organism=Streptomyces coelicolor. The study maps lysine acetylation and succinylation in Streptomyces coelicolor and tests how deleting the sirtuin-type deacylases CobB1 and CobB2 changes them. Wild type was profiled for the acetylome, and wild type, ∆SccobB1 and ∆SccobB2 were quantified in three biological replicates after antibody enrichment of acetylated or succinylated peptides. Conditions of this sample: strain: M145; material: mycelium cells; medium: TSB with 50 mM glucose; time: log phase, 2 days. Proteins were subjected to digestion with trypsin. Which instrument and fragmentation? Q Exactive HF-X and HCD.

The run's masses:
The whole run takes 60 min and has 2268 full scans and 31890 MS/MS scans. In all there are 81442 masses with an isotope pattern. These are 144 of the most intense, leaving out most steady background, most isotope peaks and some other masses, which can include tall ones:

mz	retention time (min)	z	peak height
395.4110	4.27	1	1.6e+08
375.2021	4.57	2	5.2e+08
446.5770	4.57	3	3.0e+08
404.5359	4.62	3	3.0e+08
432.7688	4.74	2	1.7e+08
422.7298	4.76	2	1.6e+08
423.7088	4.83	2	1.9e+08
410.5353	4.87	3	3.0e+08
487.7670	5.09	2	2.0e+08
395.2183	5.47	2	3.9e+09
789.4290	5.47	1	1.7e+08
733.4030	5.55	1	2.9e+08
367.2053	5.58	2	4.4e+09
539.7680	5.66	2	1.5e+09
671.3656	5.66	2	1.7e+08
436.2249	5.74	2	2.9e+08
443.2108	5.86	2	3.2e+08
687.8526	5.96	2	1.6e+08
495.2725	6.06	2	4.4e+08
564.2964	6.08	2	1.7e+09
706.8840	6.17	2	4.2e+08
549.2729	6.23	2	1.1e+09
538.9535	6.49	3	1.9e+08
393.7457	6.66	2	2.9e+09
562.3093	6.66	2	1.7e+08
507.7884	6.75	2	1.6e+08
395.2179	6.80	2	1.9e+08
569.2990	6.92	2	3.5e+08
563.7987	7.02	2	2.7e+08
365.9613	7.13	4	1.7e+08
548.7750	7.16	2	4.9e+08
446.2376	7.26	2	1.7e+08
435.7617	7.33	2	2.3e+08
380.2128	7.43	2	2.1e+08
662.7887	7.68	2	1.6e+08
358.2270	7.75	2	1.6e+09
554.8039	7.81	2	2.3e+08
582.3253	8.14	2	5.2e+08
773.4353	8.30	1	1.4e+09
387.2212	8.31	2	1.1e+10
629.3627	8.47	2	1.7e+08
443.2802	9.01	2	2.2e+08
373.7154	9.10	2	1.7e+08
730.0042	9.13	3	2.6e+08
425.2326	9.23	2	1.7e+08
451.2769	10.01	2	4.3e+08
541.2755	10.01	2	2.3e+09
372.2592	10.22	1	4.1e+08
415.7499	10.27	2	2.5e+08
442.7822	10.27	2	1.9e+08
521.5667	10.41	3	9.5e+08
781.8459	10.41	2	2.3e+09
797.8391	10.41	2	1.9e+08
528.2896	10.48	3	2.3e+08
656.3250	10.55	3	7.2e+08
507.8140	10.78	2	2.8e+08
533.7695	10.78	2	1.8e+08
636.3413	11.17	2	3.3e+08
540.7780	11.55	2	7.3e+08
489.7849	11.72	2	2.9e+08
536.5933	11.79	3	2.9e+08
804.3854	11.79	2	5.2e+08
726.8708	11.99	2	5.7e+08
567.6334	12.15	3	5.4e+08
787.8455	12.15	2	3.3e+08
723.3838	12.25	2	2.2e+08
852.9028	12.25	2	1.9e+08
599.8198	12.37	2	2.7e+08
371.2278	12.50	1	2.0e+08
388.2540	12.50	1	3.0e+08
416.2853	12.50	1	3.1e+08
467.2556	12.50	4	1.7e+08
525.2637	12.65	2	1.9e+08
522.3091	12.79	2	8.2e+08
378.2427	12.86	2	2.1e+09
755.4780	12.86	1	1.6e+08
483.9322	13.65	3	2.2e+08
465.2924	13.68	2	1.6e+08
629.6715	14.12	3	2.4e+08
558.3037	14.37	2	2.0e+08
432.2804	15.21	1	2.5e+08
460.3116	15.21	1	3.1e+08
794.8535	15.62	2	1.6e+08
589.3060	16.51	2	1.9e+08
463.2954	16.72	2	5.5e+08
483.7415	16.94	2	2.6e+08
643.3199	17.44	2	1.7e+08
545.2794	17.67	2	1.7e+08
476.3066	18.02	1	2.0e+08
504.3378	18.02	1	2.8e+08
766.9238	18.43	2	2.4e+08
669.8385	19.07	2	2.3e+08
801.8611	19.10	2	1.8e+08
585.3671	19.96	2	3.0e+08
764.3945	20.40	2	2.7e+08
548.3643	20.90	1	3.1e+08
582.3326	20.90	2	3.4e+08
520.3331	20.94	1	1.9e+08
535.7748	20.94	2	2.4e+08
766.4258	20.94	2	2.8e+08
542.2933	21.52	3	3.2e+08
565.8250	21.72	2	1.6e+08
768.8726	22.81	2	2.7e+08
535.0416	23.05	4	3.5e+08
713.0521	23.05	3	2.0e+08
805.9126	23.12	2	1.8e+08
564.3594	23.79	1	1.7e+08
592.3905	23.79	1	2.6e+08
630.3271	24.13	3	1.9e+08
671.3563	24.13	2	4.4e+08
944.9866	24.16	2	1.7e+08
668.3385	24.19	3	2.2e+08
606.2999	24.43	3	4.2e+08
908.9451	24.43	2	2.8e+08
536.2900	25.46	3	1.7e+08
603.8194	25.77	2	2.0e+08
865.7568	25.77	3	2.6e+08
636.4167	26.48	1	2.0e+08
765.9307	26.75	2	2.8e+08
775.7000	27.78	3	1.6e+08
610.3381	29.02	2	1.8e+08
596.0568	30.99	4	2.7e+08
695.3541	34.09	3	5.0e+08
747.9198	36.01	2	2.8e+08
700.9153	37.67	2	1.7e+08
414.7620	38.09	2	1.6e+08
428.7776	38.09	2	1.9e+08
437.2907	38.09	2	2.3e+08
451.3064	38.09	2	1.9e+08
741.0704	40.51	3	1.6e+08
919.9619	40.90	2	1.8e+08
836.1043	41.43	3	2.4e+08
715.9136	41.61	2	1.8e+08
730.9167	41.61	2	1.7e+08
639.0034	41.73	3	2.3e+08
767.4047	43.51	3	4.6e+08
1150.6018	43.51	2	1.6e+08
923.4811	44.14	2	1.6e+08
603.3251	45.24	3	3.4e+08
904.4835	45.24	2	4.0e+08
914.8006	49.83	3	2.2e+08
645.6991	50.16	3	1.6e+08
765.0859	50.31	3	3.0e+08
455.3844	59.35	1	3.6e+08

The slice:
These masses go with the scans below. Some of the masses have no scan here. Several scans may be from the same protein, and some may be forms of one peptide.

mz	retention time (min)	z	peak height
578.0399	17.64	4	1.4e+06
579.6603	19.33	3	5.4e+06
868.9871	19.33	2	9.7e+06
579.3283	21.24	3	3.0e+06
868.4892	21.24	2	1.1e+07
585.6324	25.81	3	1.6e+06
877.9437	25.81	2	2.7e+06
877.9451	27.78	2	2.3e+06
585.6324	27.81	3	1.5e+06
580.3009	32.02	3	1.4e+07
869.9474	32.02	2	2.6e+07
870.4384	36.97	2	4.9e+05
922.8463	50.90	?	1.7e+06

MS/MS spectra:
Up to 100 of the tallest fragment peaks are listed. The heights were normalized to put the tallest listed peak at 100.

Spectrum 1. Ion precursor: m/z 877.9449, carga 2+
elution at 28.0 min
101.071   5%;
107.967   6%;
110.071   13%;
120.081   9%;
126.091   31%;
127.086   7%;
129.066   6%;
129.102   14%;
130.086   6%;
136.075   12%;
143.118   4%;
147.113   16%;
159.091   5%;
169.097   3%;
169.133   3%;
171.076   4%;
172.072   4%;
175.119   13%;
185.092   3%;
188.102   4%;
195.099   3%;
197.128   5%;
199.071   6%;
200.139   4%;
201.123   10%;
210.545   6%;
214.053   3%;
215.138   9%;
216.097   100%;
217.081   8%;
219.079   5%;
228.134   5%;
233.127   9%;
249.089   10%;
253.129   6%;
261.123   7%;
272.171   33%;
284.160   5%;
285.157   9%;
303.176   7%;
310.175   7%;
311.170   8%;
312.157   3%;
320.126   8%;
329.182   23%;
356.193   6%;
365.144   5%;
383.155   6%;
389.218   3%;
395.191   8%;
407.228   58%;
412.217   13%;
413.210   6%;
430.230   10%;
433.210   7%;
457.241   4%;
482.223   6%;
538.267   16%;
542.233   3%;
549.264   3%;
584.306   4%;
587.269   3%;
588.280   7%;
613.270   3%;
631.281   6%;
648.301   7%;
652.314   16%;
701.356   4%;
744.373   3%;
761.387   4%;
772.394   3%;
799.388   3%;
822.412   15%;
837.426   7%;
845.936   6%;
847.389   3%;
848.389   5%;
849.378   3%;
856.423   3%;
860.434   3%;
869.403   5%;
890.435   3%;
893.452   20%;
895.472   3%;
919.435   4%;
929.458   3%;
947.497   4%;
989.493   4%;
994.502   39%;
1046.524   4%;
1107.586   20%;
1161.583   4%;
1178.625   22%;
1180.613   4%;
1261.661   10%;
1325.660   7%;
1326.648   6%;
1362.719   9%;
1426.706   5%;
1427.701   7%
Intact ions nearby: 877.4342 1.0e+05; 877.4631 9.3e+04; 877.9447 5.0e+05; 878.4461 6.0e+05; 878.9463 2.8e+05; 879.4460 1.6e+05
Proposed peptides:
#1 TNLTM(+15.99)ALTAK(+42.01)NMPYK | 0.99
Peak assignments:
ion	m/z
Imm-K(ac)-17	126.09
y1-18	129.10
y1-17	130.09
Imm-Y	136.08
Imm-K(ac)	143.12
y1	147.11
a2	188.10
int. LT-18	197.13
b2-17	199.07
int. NL-28	200.14
int. LT	215.14
b2	216.10
int. M(+15.99)A	219.08
int. NL	228.13
int. PY-28	233.13
int. TM(+15.99)	249.09
int. PY	261.12
int. K(+42.01)N	285.16
y2	310.18
b3-18	311.17
b3-17	312.16
int. TM(+15.99)A	320.13
b3	329.18
int. AK(+42.01)N	356.19
y3-18	389.22
y3	407.23
b4-18	412.22
b4	430.23
int. LTM(+15.99)A	433.21
int. TAK(+42.01)N	457.24
y4	538.27
b6-64	584.31
b6-17	631.28
b6	648.30
y5	652.31
b7	761.39
y6	822.41
y7	893.45
y8	994.50
y9	1107.59
y10-17	1161.58
y10	1178.63
y11-64	1261.66
y11	1325.66
y12	1426.71
b13-18	1427.70

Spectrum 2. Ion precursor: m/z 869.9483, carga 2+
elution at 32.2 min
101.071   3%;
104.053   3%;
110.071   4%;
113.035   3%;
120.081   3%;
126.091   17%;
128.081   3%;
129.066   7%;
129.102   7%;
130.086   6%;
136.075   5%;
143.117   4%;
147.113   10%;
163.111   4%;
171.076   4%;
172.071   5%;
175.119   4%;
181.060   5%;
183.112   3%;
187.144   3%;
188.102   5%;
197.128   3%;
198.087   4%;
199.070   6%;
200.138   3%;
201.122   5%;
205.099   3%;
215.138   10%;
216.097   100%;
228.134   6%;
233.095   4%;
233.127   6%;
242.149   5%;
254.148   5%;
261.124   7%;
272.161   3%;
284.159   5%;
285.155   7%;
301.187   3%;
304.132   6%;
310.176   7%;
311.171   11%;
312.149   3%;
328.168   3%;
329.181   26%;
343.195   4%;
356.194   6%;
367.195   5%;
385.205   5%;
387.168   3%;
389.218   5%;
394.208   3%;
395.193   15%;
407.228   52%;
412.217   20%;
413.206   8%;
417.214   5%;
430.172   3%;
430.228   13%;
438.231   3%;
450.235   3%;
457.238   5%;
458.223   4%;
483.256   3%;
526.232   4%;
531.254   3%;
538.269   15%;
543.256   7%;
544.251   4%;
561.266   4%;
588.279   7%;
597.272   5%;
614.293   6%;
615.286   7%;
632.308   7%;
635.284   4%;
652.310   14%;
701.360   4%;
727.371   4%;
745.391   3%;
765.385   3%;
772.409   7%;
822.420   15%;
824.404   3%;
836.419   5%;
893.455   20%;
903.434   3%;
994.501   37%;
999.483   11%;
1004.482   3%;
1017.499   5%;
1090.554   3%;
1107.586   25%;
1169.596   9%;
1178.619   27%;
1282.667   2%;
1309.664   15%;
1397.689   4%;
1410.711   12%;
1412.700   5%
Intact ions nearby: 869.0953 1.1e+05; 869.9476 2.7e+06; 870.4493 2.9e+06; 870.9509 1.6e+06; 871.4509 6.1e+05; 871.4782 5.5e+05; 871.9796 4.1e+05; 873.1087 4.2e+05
Relative to scan 1, this peptide measures about 15.99 Da lighter. Recurring here: scan 1's y3, y4, y5, y6, y7, y8, y9 and y10. Shifted by that mass: that scan's b6 to 632.31, b7 to 745.39, y11 to 1309.66, y12 to 1410.71.
Proposed peptides:
#1 TNLTMALTAK(+42.01)NMPYK | 0.99
Peak assignments:
ion	m/z
Imm-M	104.05
Imm-K(ac)-17	126.09
y1-18	129.10
y1-17	130.09
Imm-Y	136.08
Imm-K(ac)	143.12
y1	147.11
int. LT-28	187.14
a2	188.10
int. LT-18	197.13
b2-18	198.09
b2-17	199.07
int. NL-28	200.14
int. TM-28	205.10
int. LT	215.14
b2	216.10
int. NL	228.13
int. TM	233.10
int. PY-28	233.13
int. AK(+42.01)	242.15
int. PY	261.12
int. K(+42.01)N	285.16
a3	301.19
int. TMA	304.13
y2	310.18
b3-18	311.17
b3	329.18
int. TAK(+42.01)	343.20
int. AK(+42.01)N	356.19
y3-18	389.22
y3	407.23
b4-18	412.22
b4-17	413.21
int. LTMA	417.21
b4	430.23
int. TAK(+42.01)N	457.24
y4	538.27
b5-18	543.26
b5	561.27
b6-18	614.29
b6-17	615.29
b6	632.31
y5-17	635.28
y5	652.31
b7	745.39
y6	822.42
y7	893.46
y8	994.50
y9-17	1090.55
y9	1107.59
y10	1178.62
y11	1309.66
y12	1410.71
b13-17	1412.70

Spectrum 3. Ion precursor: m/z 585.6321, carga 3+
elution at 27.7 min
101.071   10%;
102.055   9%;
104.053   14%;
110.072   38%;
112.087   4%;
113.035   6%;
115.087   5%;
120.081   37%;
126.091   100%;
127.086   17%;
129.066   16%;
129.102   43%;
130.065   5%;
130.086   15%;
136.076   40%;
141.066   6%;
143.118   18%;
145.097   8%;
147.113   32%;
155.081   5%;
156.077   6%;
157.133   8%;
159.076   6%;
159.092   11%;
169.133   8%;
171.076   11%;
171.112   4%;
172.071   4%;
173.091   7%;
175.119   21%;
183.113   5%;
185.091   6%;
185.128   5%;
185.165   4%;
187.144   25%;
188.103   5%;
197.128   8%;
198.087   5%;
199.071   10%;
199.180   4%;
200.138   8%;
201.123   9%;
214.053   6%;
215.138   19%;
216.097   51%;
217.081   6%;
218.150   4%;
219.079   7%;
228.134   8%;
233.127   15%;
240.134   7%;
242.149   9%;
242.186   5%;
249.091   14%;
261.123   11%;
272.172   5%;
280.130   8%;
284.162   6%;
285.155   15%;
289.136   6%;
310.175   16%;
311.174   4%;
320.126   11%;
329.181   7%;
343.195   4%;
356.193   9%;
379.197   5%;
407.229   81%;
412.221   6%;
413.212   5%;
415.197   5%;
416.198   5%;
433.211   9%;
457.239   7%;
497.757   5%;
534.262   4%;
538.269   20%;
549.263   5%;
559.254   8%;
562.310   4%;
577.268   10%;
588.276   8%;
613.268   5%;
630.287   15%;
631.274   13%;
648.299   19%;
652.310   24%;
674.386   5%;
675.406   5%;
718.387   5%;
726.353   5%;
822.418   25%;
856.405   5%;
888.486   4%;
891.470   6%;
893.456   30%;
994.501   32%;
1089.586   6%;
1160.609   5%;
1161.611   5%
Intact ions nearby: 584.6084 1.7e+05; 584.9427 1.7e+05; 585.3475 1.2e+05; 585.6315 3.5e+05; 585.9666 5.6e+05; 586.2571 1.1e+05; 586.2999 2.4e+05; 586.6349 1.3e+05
Same neutral mass as scan 1, in a different charge state and at about the same time. Shared peaks include scan 1's y1, y2, y3, y4, y5, y6, y7 and y8.
Proposed peptides:
#1 TNLTM(+15.99)ALTAK(+42.01)NMPYK | 0.99
Peak assignments:
ion	m/z
Imm-M	104.05
Imm-K(ac)-17	126.09
y1-18	129.10
y1-17	130.09
Imm-Y	136.08
Imm-K(ac)	143.12
int. TA-28	145.10
y1	147.11
int. TA-18	155.08
int. AL-28	157.13
int. TA	173.09
int. AL	185.13
int. LT-28	187.14
a2	188.10
int. LT-18	197.13
b2-18	198.09
b2-17	199.07
int. NL-28	200.14
int. LT	215.14
b2	216.10
int. M(+15.99)A	219.08
int. NL	228.13
int. AK(+42.01)	242.15
int. TM(+15.99)	249.09
y4-17^2	261.12
int. K(+42.01)N	285.16
y2	310.18
b3-18	311.17
int. TM(+15.99)A	320.13
b3	329.18
int. TAK(+42.01)	343.20
int. AK(+42.01)N	356.19
y3	407.23
b4-18	412.22
int. K(+42.01)NM	416.20
int. LTM(+15.99)A	433.21
int. TAK(+42.01)N	457.24
y8^2	497.76
y4	538.27
b5-18	559.25
b5	577.27
b6-18	630.29
b6-17	631.27
b6	648.30
y5	652.31
y6	822.42
y7	893.46
y8	994.50
y9-18	1089.59
y10-18	1160.61
y10-18 isotope	1161.61

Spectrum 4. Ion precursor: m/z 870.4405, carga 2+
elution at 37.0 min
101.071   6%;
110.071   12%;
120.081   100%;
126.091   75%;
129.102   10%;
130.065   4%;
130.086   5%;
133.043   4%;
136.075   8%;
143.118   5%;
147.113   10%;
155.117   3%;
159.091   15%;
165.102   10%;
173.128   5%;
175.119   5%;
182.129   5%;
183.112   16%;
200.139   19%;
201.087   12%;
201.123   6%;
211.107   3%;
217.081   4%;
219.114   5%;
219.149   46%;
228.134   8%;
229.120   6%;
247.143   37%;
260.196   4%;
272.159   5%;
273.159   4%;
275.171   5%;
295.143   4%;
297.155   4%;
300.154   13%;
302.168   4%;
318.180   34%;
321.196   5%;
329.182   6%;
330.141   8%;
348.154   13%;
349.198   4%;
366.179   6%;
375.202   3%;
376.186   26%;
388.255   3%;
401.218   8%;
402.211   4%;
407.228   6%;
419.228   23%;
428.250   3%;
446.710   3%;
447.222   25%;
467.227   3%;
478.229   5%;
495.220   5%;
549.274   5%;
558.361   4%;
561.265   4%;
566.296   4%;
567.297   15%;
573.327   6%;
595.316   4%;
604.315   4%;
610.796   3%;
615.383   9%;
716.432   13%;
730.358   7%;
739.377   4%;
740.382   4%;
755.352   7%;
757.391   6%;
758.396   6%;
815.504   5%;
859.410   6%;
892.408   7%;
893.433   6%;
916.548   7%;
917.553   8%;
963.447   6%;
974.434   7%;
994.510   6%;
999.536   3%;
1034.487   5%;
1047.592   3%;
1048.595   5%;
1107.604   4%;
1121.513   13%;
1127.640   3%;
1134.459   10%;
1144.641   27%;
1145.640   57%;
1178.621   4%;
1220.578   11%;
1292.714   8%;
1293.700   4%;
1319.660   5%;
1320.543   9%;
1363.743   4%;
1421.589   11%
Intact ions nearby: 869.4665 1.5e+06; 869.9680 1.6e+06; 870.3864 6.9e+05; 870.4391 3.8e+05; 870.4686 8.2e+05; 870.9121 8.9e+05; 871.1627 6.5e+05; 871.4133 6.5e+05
Proposed peptides: no reliable match

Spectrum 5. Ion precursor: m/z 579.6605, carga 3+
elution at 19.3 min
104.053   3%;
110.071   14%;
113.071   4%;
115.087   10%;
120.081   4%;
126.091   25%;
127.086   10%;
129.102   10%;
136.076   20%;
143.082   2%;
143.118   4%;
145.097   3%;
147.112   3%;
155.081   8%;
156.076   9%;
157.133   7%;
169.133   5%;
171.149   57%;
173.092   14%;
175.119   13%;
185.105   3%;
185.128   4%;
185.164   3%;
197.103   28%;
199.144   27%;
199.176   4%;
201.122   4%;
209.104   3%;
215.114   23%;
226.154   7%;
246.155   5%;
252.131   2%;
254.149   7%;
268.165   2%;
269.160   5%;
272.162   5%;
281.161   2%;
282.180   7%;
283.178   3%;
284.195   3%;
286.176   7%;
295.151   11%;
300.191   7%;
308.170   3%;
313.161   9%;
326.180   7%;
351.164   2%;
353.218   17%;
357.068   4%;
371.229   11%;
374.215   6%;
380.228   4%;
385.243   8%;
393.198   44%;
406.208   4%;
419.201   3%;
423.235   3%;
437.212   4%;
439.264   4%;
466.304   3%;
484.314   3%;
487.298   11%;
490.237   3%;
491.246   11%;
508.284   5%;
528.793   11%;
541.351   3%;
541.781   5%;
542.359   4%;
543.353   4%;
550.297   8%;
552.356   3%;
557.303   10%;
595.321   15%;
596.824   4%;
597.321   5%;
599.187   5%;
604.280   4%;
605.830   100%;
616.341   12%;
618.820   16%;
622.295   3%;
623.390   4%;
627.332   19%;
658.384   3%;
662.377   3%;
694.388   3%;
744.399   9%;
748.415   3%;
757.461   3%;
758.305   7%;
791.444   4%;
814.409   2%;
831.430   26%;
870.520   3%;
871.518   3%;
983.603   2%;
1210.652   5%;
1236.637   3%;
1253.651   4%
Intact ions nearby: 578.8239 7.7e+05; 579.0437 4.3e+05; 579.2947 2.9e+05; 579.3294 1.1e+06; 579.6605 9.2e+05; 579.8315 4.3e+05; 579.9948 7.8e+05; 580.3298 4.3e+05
Proposed peptides:
#1 VVTAIPGPK(+43.01)SQELQAR | 0.90
Peak assignments:
ion	m/z
a2	171.15
y1	175.12
b2	199.14
y2	246.16
int. VTA-18	254.15
int. IPG	268.17
int. VTA	272.16
b3-18	282.18
int. TAI	286.18
b3	300.19
int. GPK(+43.01)	326.18
b4-18	353.22
b4	371.23
y3	374.22
int. VTAI	385.24
int. PGPK(+43.01)	423.24
b5-18	466.30
b5	484.31
y4	487.30
y9-17^2	541.78
y9^2	550.30
y5	616.34
y11-17^2	618.82
y11^2	627.33
y6	744.40
y7-17	814.41
y7	831.43
y11-17	1236.64
y11	1253.65

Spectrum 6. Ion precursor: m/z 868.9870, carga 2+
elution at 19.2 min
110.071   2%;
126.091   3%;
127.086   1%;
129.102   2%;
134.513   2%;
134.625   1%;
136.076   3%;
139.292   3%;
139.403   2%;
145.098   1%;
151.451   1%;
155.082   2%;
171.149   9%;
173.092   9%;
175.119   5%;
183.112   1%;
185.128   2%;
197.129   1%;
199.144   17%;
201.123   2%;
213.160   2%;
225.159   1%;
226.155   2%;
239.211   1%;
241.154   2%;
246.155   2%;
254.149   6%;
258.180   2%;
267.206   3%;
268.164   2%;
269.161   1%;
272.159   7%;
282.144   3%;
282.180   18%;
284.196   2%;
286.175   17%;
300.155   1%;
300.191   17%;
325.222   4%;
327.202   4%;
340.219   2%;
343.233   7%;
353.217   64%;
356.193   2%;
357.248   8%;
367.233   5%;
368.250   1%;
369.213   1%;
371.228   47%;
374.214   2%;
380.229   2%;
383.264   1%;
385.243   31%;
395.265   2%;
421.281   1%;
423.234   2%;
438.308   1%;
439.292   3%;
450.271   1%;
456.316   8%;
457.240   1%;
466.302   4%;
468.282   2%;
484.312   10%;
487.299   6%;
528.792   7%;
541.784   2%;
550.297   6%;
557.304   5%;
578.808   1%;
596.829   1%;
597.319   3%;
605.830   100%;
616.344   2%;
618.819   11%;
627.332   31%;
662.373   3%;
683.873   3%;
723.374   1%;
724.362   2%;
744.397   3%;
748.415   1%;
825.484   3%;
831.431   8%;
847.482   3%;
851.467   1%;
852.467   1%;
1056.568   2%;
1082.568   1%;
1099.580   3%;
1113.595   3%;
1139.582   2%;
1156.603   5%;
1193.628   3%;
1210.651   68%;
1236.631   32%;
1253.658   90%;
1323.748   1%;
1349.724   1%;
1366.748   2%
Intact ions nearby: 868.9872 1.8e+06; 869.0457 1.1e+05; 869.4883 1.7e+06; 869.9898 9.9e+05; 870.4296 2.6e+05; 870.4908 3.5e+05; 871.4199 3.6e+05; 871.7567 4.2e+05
The same neutral mass as scan 5, in a different charge state and at about the same time. Recurring here: scan 5's y3, y4, y5, y6, y7, y9^2, y11 and y11^2.
Proposed peptides:
#1 VVTAIPGPK(+43.01)SQELQAR | 0.90
Peak assignments:
ion	m/z
int. PG-28	127.09
int. TA-28	145.10
int. PG	155.08
a2	171.15
int. TA	173.09
y1	175.12
int. VT-18	183.11
int. AI	185.13
b2	199.14
int. VT	201.12
y2	246.16
int. VTA-18	254.15
int. IPG	268.16
int. PK(+43.01)	269.16
int. VTA	272.16
b3-18	282.18
int. TAI	286.18
b3	300.19
a4	343.23
b4-18	353.22
int. PK(+43.01)S	356.19
b4	371.23
y3	374.21
int. VTAI	385.24
int. PGPK(+43.01)	423.23
a5	456.32
b5-18	466.30
b5	484.31
y4	487.30
y9-17^2	541.78
y9^2	550.30
y10^2	578.81
y5	616.34
y11-17^2	618.82
y11^2	627.33
y12^2	683.87
y6	744.40
y7	831.43
y9-17	1082.57
y9	1099.58
y10-17	1139.58
y10	1156.60
y11-17	1236.63
y11	1253.66
y12-17	1349.72
y12	1366.75

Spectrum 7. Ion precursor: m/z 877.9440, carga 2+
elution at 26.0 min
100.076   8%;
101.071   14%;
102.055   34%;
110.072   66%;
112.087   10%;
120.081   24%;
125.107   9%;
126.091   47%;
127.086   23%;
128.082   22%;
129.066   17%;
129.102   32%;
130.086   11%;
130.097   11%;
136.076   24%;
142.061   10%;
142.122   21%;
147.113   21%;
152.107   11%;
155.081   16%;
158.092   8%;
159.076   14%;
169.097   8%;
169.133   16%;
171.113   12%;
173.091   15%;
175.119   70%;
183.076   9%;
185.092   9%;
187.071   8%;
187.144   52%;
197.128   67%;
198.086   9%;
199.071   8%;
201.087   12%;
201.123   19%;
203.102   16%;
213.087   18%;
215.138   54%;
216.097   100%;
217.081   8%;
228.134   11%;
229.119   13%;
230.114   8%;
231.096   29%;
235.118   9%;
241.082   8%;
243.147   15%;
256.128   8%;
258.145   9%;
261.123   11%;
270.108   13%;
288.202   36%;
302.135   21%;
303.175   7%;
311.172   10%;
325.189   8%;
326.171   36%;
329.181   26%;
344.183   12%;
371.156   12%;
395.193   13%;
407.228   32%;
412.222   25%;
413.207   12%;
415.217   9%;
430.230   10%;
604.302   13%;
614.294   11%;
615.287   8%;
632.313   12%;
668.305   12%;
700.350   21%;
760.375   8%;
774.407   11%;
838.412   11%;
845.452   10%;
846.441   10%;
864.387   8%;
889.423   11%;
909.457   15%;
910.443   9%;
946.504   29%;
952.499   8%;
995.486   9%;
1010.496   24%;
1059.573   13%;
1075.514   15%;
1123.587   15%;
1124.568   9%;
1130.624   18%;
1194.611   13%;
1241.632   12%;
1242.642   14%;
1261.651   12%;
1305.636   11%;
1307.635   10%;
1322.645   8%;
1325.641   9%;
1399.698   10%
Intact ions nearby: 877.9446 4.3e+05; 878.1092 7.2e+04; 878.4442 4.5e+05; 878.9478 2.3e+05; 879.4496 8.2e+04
The same neutral mass as scan 3, at another charge, but 2 min earlier. A modification may sit on another residue here, which would move the fragments between the two sites. The peaks in common include that scan's b2, b3, y1 and y3.
Proposed peptides:
#1 TNLTMALTAK(+42.01)NM(+15.99)PYK | 0.99
Peak assignments:
ion	m/z
Imm-K(ac)-17	126.09
y1-18	129.10
y1-17	130.09
Imm-Y	136.08
y1	147.11
b2-18	198.09
b2-17	199.07
b2	216.10
b3-18	311.17
b3	329.18
y3	407.23
b4-18	412.22
b4-17	413.21
b4	430.23
b6-18	614.29
b6-17	615.29
b6	632.31
y5	668.31
y6	838.41
y7-64	845.45
b8	846.44
y7	909.46
y8-64	946.50
y8	1010.50
y9	1123.59
y10-64	1130.62
y10	1194.61
y11-18	1307.64
y11	1325.64

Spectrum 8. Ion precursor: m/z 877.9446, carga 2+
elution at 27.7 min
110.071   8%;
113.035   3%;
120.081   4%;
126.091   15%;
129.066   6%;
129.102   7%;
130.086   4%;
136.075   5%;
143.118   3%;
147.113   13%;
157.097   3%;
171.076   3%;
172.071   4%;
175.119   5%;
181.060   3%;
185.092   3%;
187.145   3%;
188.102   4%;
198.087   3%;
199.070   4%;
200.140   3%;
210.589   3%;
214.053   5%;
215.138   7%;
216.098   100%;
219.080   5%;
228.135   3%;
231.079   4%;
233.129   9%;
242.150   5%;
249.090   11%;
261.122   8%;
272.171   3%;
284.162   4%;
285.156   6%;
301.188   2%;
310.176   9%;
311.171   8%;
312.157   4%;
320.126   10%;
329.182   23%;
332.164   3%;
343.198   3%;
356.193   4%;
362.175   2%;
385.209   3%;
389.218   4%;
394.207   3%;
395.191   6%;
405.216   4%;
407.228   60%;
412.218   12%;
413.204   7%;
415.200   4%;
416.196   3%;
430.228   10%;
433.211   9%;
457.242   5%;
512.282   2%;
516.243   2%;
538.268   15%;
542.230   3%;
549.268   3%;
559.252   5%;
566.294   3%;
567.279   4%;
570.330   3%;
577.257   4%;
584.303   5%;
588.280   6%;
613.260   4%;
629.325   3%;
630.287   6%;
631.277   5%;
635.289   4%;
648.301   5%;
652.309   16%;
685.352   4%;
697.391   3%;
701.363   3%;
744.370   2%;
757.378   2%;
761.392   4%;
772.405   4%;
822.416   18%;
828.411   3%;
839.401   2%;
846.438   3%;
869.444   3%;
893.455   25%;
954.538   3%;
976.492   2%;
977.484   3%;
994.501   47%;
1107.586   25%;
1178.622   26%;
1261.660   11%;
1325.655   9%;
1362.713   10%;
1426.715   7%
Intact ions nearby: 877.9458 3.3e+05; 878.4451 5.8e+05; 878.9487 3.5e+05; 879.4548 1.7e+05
The same neutral mass as scan 3, in a different charge state and at about the same time. Shared peaks include scan 3's y1, y2, y3, y4, y5, y6, y7 and y8.
Proposed peptides:
#1 TNLTM(+15.99)ALTAK(+42.01)NMPYK | 0.99
Peak assignments:
ion	m/z
Imm-K(ac)-17	126.09
y1-18	129.10
y1-17	130.09
Imm-Y	136.08
Imm-K(ac)	143.12
y1	147.11
int. LT-28	187.15
a2	188.10
b2-18	198.09
b2-17	199.07
int. NL-28	200.14
int. LT	215.14
b2	216.10
int. M(+15.99)A	219.08
int. NL	228.14
int. TM(+15.99)-18	231.08
int. PY-28	233.13
int. AK(+42.01)	242.15
int. TM(+15.99)	249.09
int. PY	261.12
int. K(+42.01)N	285.16
a3	301.19
y2	310.18
b3-18	311.17
b3-17	312.16
int. TM(+15.99)A	320.13
b3	329.18
int. M(+15.99)AL	332.16
int. TAK(+42.01)	343.20
int. AK(+42.01)N	356.19
int. LTM(+15.99)	362.18
y3-18	389.22
y3	407.23
b4-18	412.22
b4-17	413.20
int. K(+42.01)NM	416.20
b4	430.23
int. LTM(+15.99)A	433.21
int. TAK(+42.01)N	457.24
y4	538.27
b5-18	559.25
b6-64	584.30
b6-18	630.29
b6-17	631.28
y5-17	635.29
b6	648.30
y5	652.31
b7-64	697.39
b7	761.39
y6	822.42
y7	893.46
y8-18	976.49
y8-17	977.48
y8	994.50
y9	1107.59
y10	1178.62
y11-64	1261.66
y11	1325.66
y12-64	1362.71
y12	1426.72

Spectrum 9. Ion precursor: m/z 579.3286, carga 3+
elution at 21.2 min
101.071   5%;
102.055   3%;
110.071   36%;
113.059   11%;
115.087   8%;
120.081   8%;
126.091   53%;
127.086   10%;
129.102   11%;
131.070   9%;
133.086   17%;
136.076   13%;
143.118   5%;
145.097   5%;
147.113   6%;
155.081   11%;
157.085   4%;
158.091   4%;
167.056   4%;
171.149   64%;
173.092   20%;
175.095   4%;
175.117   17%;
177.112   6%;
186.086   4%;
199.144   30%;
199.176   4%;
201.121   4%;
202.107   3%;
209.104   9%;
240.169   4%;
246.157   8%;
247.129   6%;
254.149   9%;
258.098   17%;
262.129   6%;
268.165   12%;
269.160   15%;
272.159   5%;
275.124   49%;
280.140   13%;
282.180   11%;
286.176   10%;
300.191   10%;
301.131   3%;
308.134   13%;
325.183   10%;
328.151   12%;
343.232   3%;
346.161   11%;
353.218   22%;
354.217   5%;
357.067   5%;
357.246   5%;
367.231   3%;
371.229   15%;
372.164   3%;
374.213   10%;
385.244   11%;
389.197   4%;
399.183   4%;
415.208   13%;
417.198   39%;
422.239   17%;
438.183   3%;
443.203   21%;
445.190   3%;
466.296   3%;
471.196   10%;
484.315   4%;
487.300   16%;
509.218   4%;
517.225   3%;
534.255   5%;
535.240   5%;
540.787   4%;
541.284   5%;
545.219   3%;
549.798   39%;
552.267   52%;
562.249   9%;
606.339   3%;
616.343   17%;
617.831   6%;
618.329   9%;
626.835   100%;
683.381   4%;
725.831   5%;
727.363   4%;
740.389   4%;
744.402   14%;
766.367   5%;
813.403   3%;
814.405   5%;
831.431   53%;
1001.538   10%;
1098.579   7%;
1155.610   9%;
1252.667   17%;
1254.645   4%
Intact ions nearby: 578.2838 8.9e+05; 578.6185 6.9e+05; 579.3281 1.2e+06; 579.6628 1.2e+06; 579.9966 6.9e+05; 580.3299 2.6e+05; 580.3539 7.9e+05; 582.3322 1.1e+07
Against scan 6, the neutral mass is about 1.00 Da lighter. Shared peaks include that scan's b5, y1, y2, y3, y4, y5, y6 and y7. Moved by the same mass, divided by the ion's charge: that scan's y9 to 1098.58, y9^2 to 549.80, y10 to 1155.61, y11 to 1252.67, y11^2 to 626.84.
Proposed peptides:
#1 VVTAIPGPK(+42.01)SQELQAR | 0.99
Peak assignments:
ion	m/z
Imm-Q	101.07
Imm-E	102.06
Imm-K(ac)-17	126.09
int. PG-28	127.09
Imm-K(ac)	143.12
int. TA-28	145.10
int. PG	155.08
y1-17	158.09
a2	171.15
int. TA	173.09
y1	175.12
b2	199.14
int. PK(+42.01)-28	240.17
y2	246.16
int. VTA-18	254.15
int. PK(+42.01)	268.17
int. VTA	272.16
b3-18	282.18
int. TAI	286.18
b3	300.19
a4	343.23
b4-18	353.22
b4	371.23
y3	374.21
int. VTAI	385.24
int. PGPK(+42.01)	422.24
b5-18	466.30
b5	484.32
y4	487.30
y9-18^2	540.79
y9-17^2	541.28
y9^2	549.80
y5	616.34
y11-18^2	617.83
y11-17^2	618.33
y11^2	626.84
y12^2	683.38
y6-17	727.36
y6	744.40
y7-17	814.41
y7	831.43
y8	1001.54
y9	1098.58
y10	1155.61
y11	1252.67

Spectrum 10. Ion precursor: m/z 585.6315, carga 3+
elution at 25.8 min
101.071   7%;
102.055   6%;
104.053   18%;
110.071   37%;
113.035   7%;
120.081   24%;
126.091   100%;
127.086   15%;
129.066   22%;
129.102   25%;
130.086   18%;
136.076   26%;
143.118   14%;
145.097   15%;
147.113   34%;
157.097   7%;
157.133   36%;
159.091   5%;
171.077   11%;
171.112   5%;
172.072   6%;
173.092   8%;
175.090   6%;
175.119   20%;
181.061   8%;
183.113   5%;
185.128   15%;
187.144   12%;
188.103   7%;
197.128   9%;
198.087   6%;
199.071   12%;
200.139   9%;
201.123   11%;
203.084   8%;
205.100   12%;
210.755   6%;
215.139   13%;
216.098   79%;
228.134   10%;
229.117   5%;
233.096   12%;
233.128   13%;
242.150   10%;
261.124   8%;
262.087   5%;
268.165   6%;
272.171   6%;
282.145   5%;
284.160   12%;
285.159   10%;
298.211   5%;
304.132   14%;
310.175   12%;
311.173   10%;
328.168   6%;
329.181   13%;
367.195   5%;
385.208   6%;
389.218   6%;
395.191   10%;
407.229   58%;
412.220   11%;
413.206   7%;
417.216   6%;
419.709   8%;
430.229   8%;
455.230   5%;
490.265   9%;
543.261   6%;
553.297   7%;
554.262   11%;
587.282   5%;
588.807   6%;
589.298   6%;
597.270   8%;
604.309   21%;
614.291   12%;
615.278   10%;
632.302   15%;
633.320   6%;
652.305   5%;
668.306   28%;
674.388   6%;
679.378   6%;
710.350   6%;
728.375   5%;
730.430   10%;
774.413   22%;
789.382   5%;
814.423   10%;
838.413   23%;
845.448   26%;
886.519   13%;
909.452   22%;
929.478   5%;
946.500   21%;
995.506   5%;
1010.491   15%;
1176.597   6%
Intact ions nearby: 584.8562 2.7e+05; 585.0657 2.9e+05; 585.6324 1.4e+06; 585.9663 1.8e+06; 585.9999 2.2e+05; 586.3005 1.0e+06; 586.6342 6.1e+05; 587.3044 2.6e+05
The same neutral mass as scan 7, in a different charge state and at about the same time. Shared peaks include that scan's b4, b6, y1, y3, y5, y6, y7 and y8.
Proposed peptides:
#1 TNLTMALTAK(+42.01)NM(+15.99)PYK | 0.99
Peak assignments:
ion	m/z
Imm-M	104.05
Imm-K(ac)-17	126.09
y1-18	129.10
y1-17	130.09
Imm-Y	136.08
Imm-K(ac)	143.12
y1	147.11
a2	188.10
b2-18	198.09
b2-17	199.07
b2	216.10
int. TMA	304.13
y2	310.18
b3-18	311.17
b3	329.18
y3-18	389.22
y3	407.23
b4-18	412.22
b4-17	413.21
int. LTMA	417.22
y6^2	419.71
b4	430.23
y7^2	455.23
y4-64	490.27
b5-18	543.26
y4	554.26
y10-18^2	588.81
y10-17^2	589.30
a6	604.31
b6-18	614.29
b6-17	615.28
b6	632.30
y5	668.31
y6-64	774.41
y6	838.41
y7-64	845.45
y7	909.45
y8-64	946.50
y8	1010.49
y10-18	1176.60

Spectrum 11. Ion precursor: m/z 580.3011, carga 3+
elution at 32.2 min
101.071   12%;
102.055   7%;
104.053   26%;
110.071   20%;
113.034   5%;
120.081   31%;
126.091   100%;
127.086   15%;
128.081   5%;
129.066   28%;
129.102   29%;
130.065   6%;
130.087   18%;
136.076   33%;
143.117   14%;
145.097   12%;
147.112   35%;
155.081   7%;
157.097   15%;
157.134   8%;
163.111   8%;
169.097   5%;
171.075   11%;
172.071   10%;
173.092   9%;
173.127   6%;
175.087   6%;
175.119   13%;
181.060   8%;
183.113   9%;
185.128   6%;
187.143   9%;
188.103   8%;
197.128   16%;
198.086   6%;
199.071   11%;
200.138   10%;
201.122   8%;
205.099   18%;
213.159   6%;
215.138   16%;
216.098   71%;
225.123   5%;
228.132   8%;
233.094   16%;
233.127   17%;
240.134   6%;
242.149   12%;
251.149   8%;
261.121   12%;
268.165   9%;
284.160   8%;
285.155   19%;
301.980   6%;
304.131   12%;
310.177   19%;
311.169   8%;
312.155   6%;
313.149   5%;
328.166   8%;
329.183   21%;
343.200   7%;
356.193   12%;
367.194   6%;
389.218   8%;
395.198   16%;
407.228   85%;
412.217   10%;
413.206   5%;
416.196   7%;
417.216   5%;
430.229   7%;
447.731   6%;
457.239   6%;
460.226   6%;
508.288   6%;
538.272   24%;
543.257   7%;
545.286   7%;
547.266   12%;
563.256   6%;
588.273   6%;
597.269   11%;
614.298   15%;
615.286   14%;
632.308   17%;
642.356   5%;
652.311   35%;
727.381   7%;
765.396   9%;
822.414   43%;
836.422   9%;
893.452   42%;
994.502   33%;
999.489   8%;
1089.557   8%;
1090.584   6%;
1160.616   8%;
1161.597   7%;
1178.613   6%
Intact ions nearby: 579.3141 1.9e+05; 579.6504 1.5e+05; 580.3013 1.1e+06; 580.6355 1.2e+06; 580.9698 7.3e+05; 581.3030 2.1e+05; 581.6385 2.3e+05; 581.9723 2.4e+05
The same neutral mass as scan 2, in a different charge state and at about the same time. Recurring here: scan 2's y2, y3, y4, y5, y6, y7, y8 and y10.
Proposed peptides:
#1 TNLTMALTAK(+42.01)NMPYK | 0.99
Peak assignments:
ion	m/z
Imm-M	104.05
Imm-K(ac)-17	126.09
y1-18	129.10
y1-17	130.09
Imm-Y	136.08
Imm-K(ac)	143.12
int. TA-28	145.10
y1	147.11
int. TA-18	155.08
int. AL-28	157.13
int. TA	173.09
int. AL	185.13
int. LT-28	187.14
a2	188.10
int. LT-18	197.13
b2-18	198.09
b2-17	199.07
int. NL-28	200.14
int. TM-28	205.10
int. LT	215.14
b2	216.10
int. NL	228.13
int. TM	233.09
int. AK(+42.01)	242.15
y4-17^2	261.12
int. K(+42.01)N	285.16
int. TMA	304.13
y2	310.18
b3-18	311.17
b3-17	312.16
b3	329.18
int. TAK(+42.01)	343.20
int. AK(+42.01)N	356.19
y3-18	389.22
y3	407.23
b4-18	412.22
b4-17	413.21
int. K(+42.01)NM	416.20
int. LTMA	417.22
b4	430.23
int. TAK(+42.01)N	457.24
y4	538.27
b5-18	543.26
y9-18^2	545.29
b6-18	614.30
b6-17	615.29
b6	632.31
y5	652.31
b7-18	727.38
y6	822.41
y7	893.45
y8	994.50
y10-18	1160.62
y10-17	1161.60
y10	1178.61

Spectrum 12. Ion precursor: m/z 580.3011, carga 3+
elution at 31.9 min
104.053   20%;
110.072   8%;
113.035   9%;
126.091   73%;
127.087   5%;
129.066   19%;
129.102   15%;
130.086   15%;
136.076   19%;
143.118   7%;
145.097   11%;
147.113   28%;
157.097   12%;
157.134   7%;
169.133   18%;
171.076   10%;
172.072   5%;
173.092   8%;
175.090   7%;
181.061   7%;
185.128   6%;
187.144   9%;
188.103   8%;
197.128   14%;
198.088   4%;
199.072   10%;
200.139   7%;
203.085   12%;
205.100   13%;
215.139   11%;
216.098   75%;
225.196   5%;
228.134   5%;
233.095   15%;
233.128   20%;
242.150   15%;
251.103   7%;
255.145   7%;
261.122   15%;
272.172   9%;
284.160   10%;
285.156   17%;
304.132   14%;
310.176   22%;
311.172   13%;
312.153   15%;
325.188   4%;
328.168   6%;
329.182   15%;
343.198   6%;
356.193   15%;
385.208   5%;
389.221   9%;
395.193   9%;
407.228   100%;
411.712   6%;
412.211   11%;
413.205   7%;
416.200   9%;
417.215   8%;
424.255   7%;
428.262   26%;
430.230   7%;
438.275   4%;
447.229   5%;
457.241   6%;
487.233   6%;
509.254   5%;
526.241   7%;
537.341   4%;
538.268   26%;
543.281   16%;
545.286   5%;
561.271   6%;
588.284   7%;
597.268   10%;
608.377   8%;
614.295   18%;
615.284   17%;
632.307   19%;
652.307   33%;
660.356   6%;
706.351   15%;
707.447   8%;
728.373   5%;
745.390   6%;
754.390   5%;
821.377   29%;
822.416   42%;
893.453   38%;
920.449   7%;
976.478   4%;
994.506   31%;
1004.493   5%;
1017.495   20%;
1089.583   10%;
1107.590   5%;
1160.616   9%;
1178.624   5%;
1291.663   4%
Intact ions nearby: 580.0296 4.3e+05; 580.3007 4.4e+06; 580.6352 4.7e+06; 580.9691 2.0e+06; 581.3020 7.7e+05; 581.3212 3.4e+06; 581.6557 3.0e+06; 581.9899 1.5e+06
The same precursor as scan 11 and at about the same time. Recurring here: scan 11's y2, y3, y4, y5, y6, y7, y8 and y10.
Proposed peptides:
#1 TNLTMALTAK(+42.01)NMPYK | 0.99
Peak assignments:
ion	m/z
Imm-M	104.05
Imm-K(ac)-17	126.09
y1-18	129.10
y1-17	130.09
Imm-Y	136.08
Imm-K(ac)	143.12
int. TA-28	145.10
y1	147.11
int. AL-28	157.13
int. TA	173.09
int. MA-28	175.09
int. AL	185.13
int. LT-28	187.14
a2	188.10
int. LT-18	197.13
b2-18	198.09
b2-17	199.07
int. NL-28	200.14
int. MA	203.09
int. TM-28	205.10
int. LT	215.14
b2	216.10
int. NL	228.13
int. TM	233.10
int. AK(+42.01)	242.15
y4-17^2	261.12
int. K(+42.01)N	285.16
int. TMA	304.13
y2	310.18
b3-18	311.17
b3-17	312.15
int. TAK(+42.01)-18	325.19
b3	329.18
int. TAK(+42.01)	343.20
int. AK(+42.01)N	356.19
y3-18	389.22
y3	407.23
y6^2	411.71
b4-17	413.21
int. LTMA	417.22
b4	430.23
y7^2	447.23
int. TAK(+42.01)N	457.24
int. AK(+42.01)NM	487.23
y4	538.27
y9-18^2	545.29
b5	561.27
b6-18	614.30
b6-17	615.28
b6	632.31
y5	652.31
b13-18^2	706.35
b7	745.39
y6	822.42
y7	893.45
y8	994.51
y9-18	1089.58
y9	1107.59
y10-18	1160.62
y10	1178.62
y11-18	1291.66

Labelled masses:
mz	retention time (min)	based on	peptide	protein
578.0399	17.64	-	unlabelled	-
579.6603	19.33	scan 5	VVTAIPGPK(+43.01)SQELQAR	gabT
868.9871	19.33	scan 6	VVTAIPGPK(+43.01)SQELQAR	gabT
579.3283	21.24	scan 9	VVTAIPGPK(+42.01)SQELQAR	gabT
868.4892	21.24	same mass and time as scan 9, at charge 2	VVTAIPGPK(+42.01)SQELQAR	gabT
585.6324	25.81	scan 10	TNLTMALTAK(+42.01)NM(+15.99)PYK	gabT
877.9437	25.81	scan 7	TNLTMALTAK(+42.01)NM(+15.99)PYK	gabT
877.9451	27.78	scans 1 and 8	TNLTM(+15.99)ALTAK(+42.01)NMPYK	gabT
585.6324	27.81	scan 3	TNLTM(+15.99)ALTAK(+42.01)NMPYK	gabT
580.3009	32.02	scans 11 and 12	TNLTMALTAK(+42.01)NMPYK	gabT
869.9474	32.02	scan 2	TNLTMALTAK(+42.01)NMPYK	gabT
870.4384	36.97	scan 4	unlabelled	-
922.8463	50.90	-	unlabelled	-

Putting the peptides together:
- Scans 1, 2, 3, 5, 6, 7, 8, 9, 10, 11 and 12: 2 peptides of 4-aminobutyrate aminotransferase (gabT, O86823). These scans cover residues 10-25 and 157-171 of its 444 residues.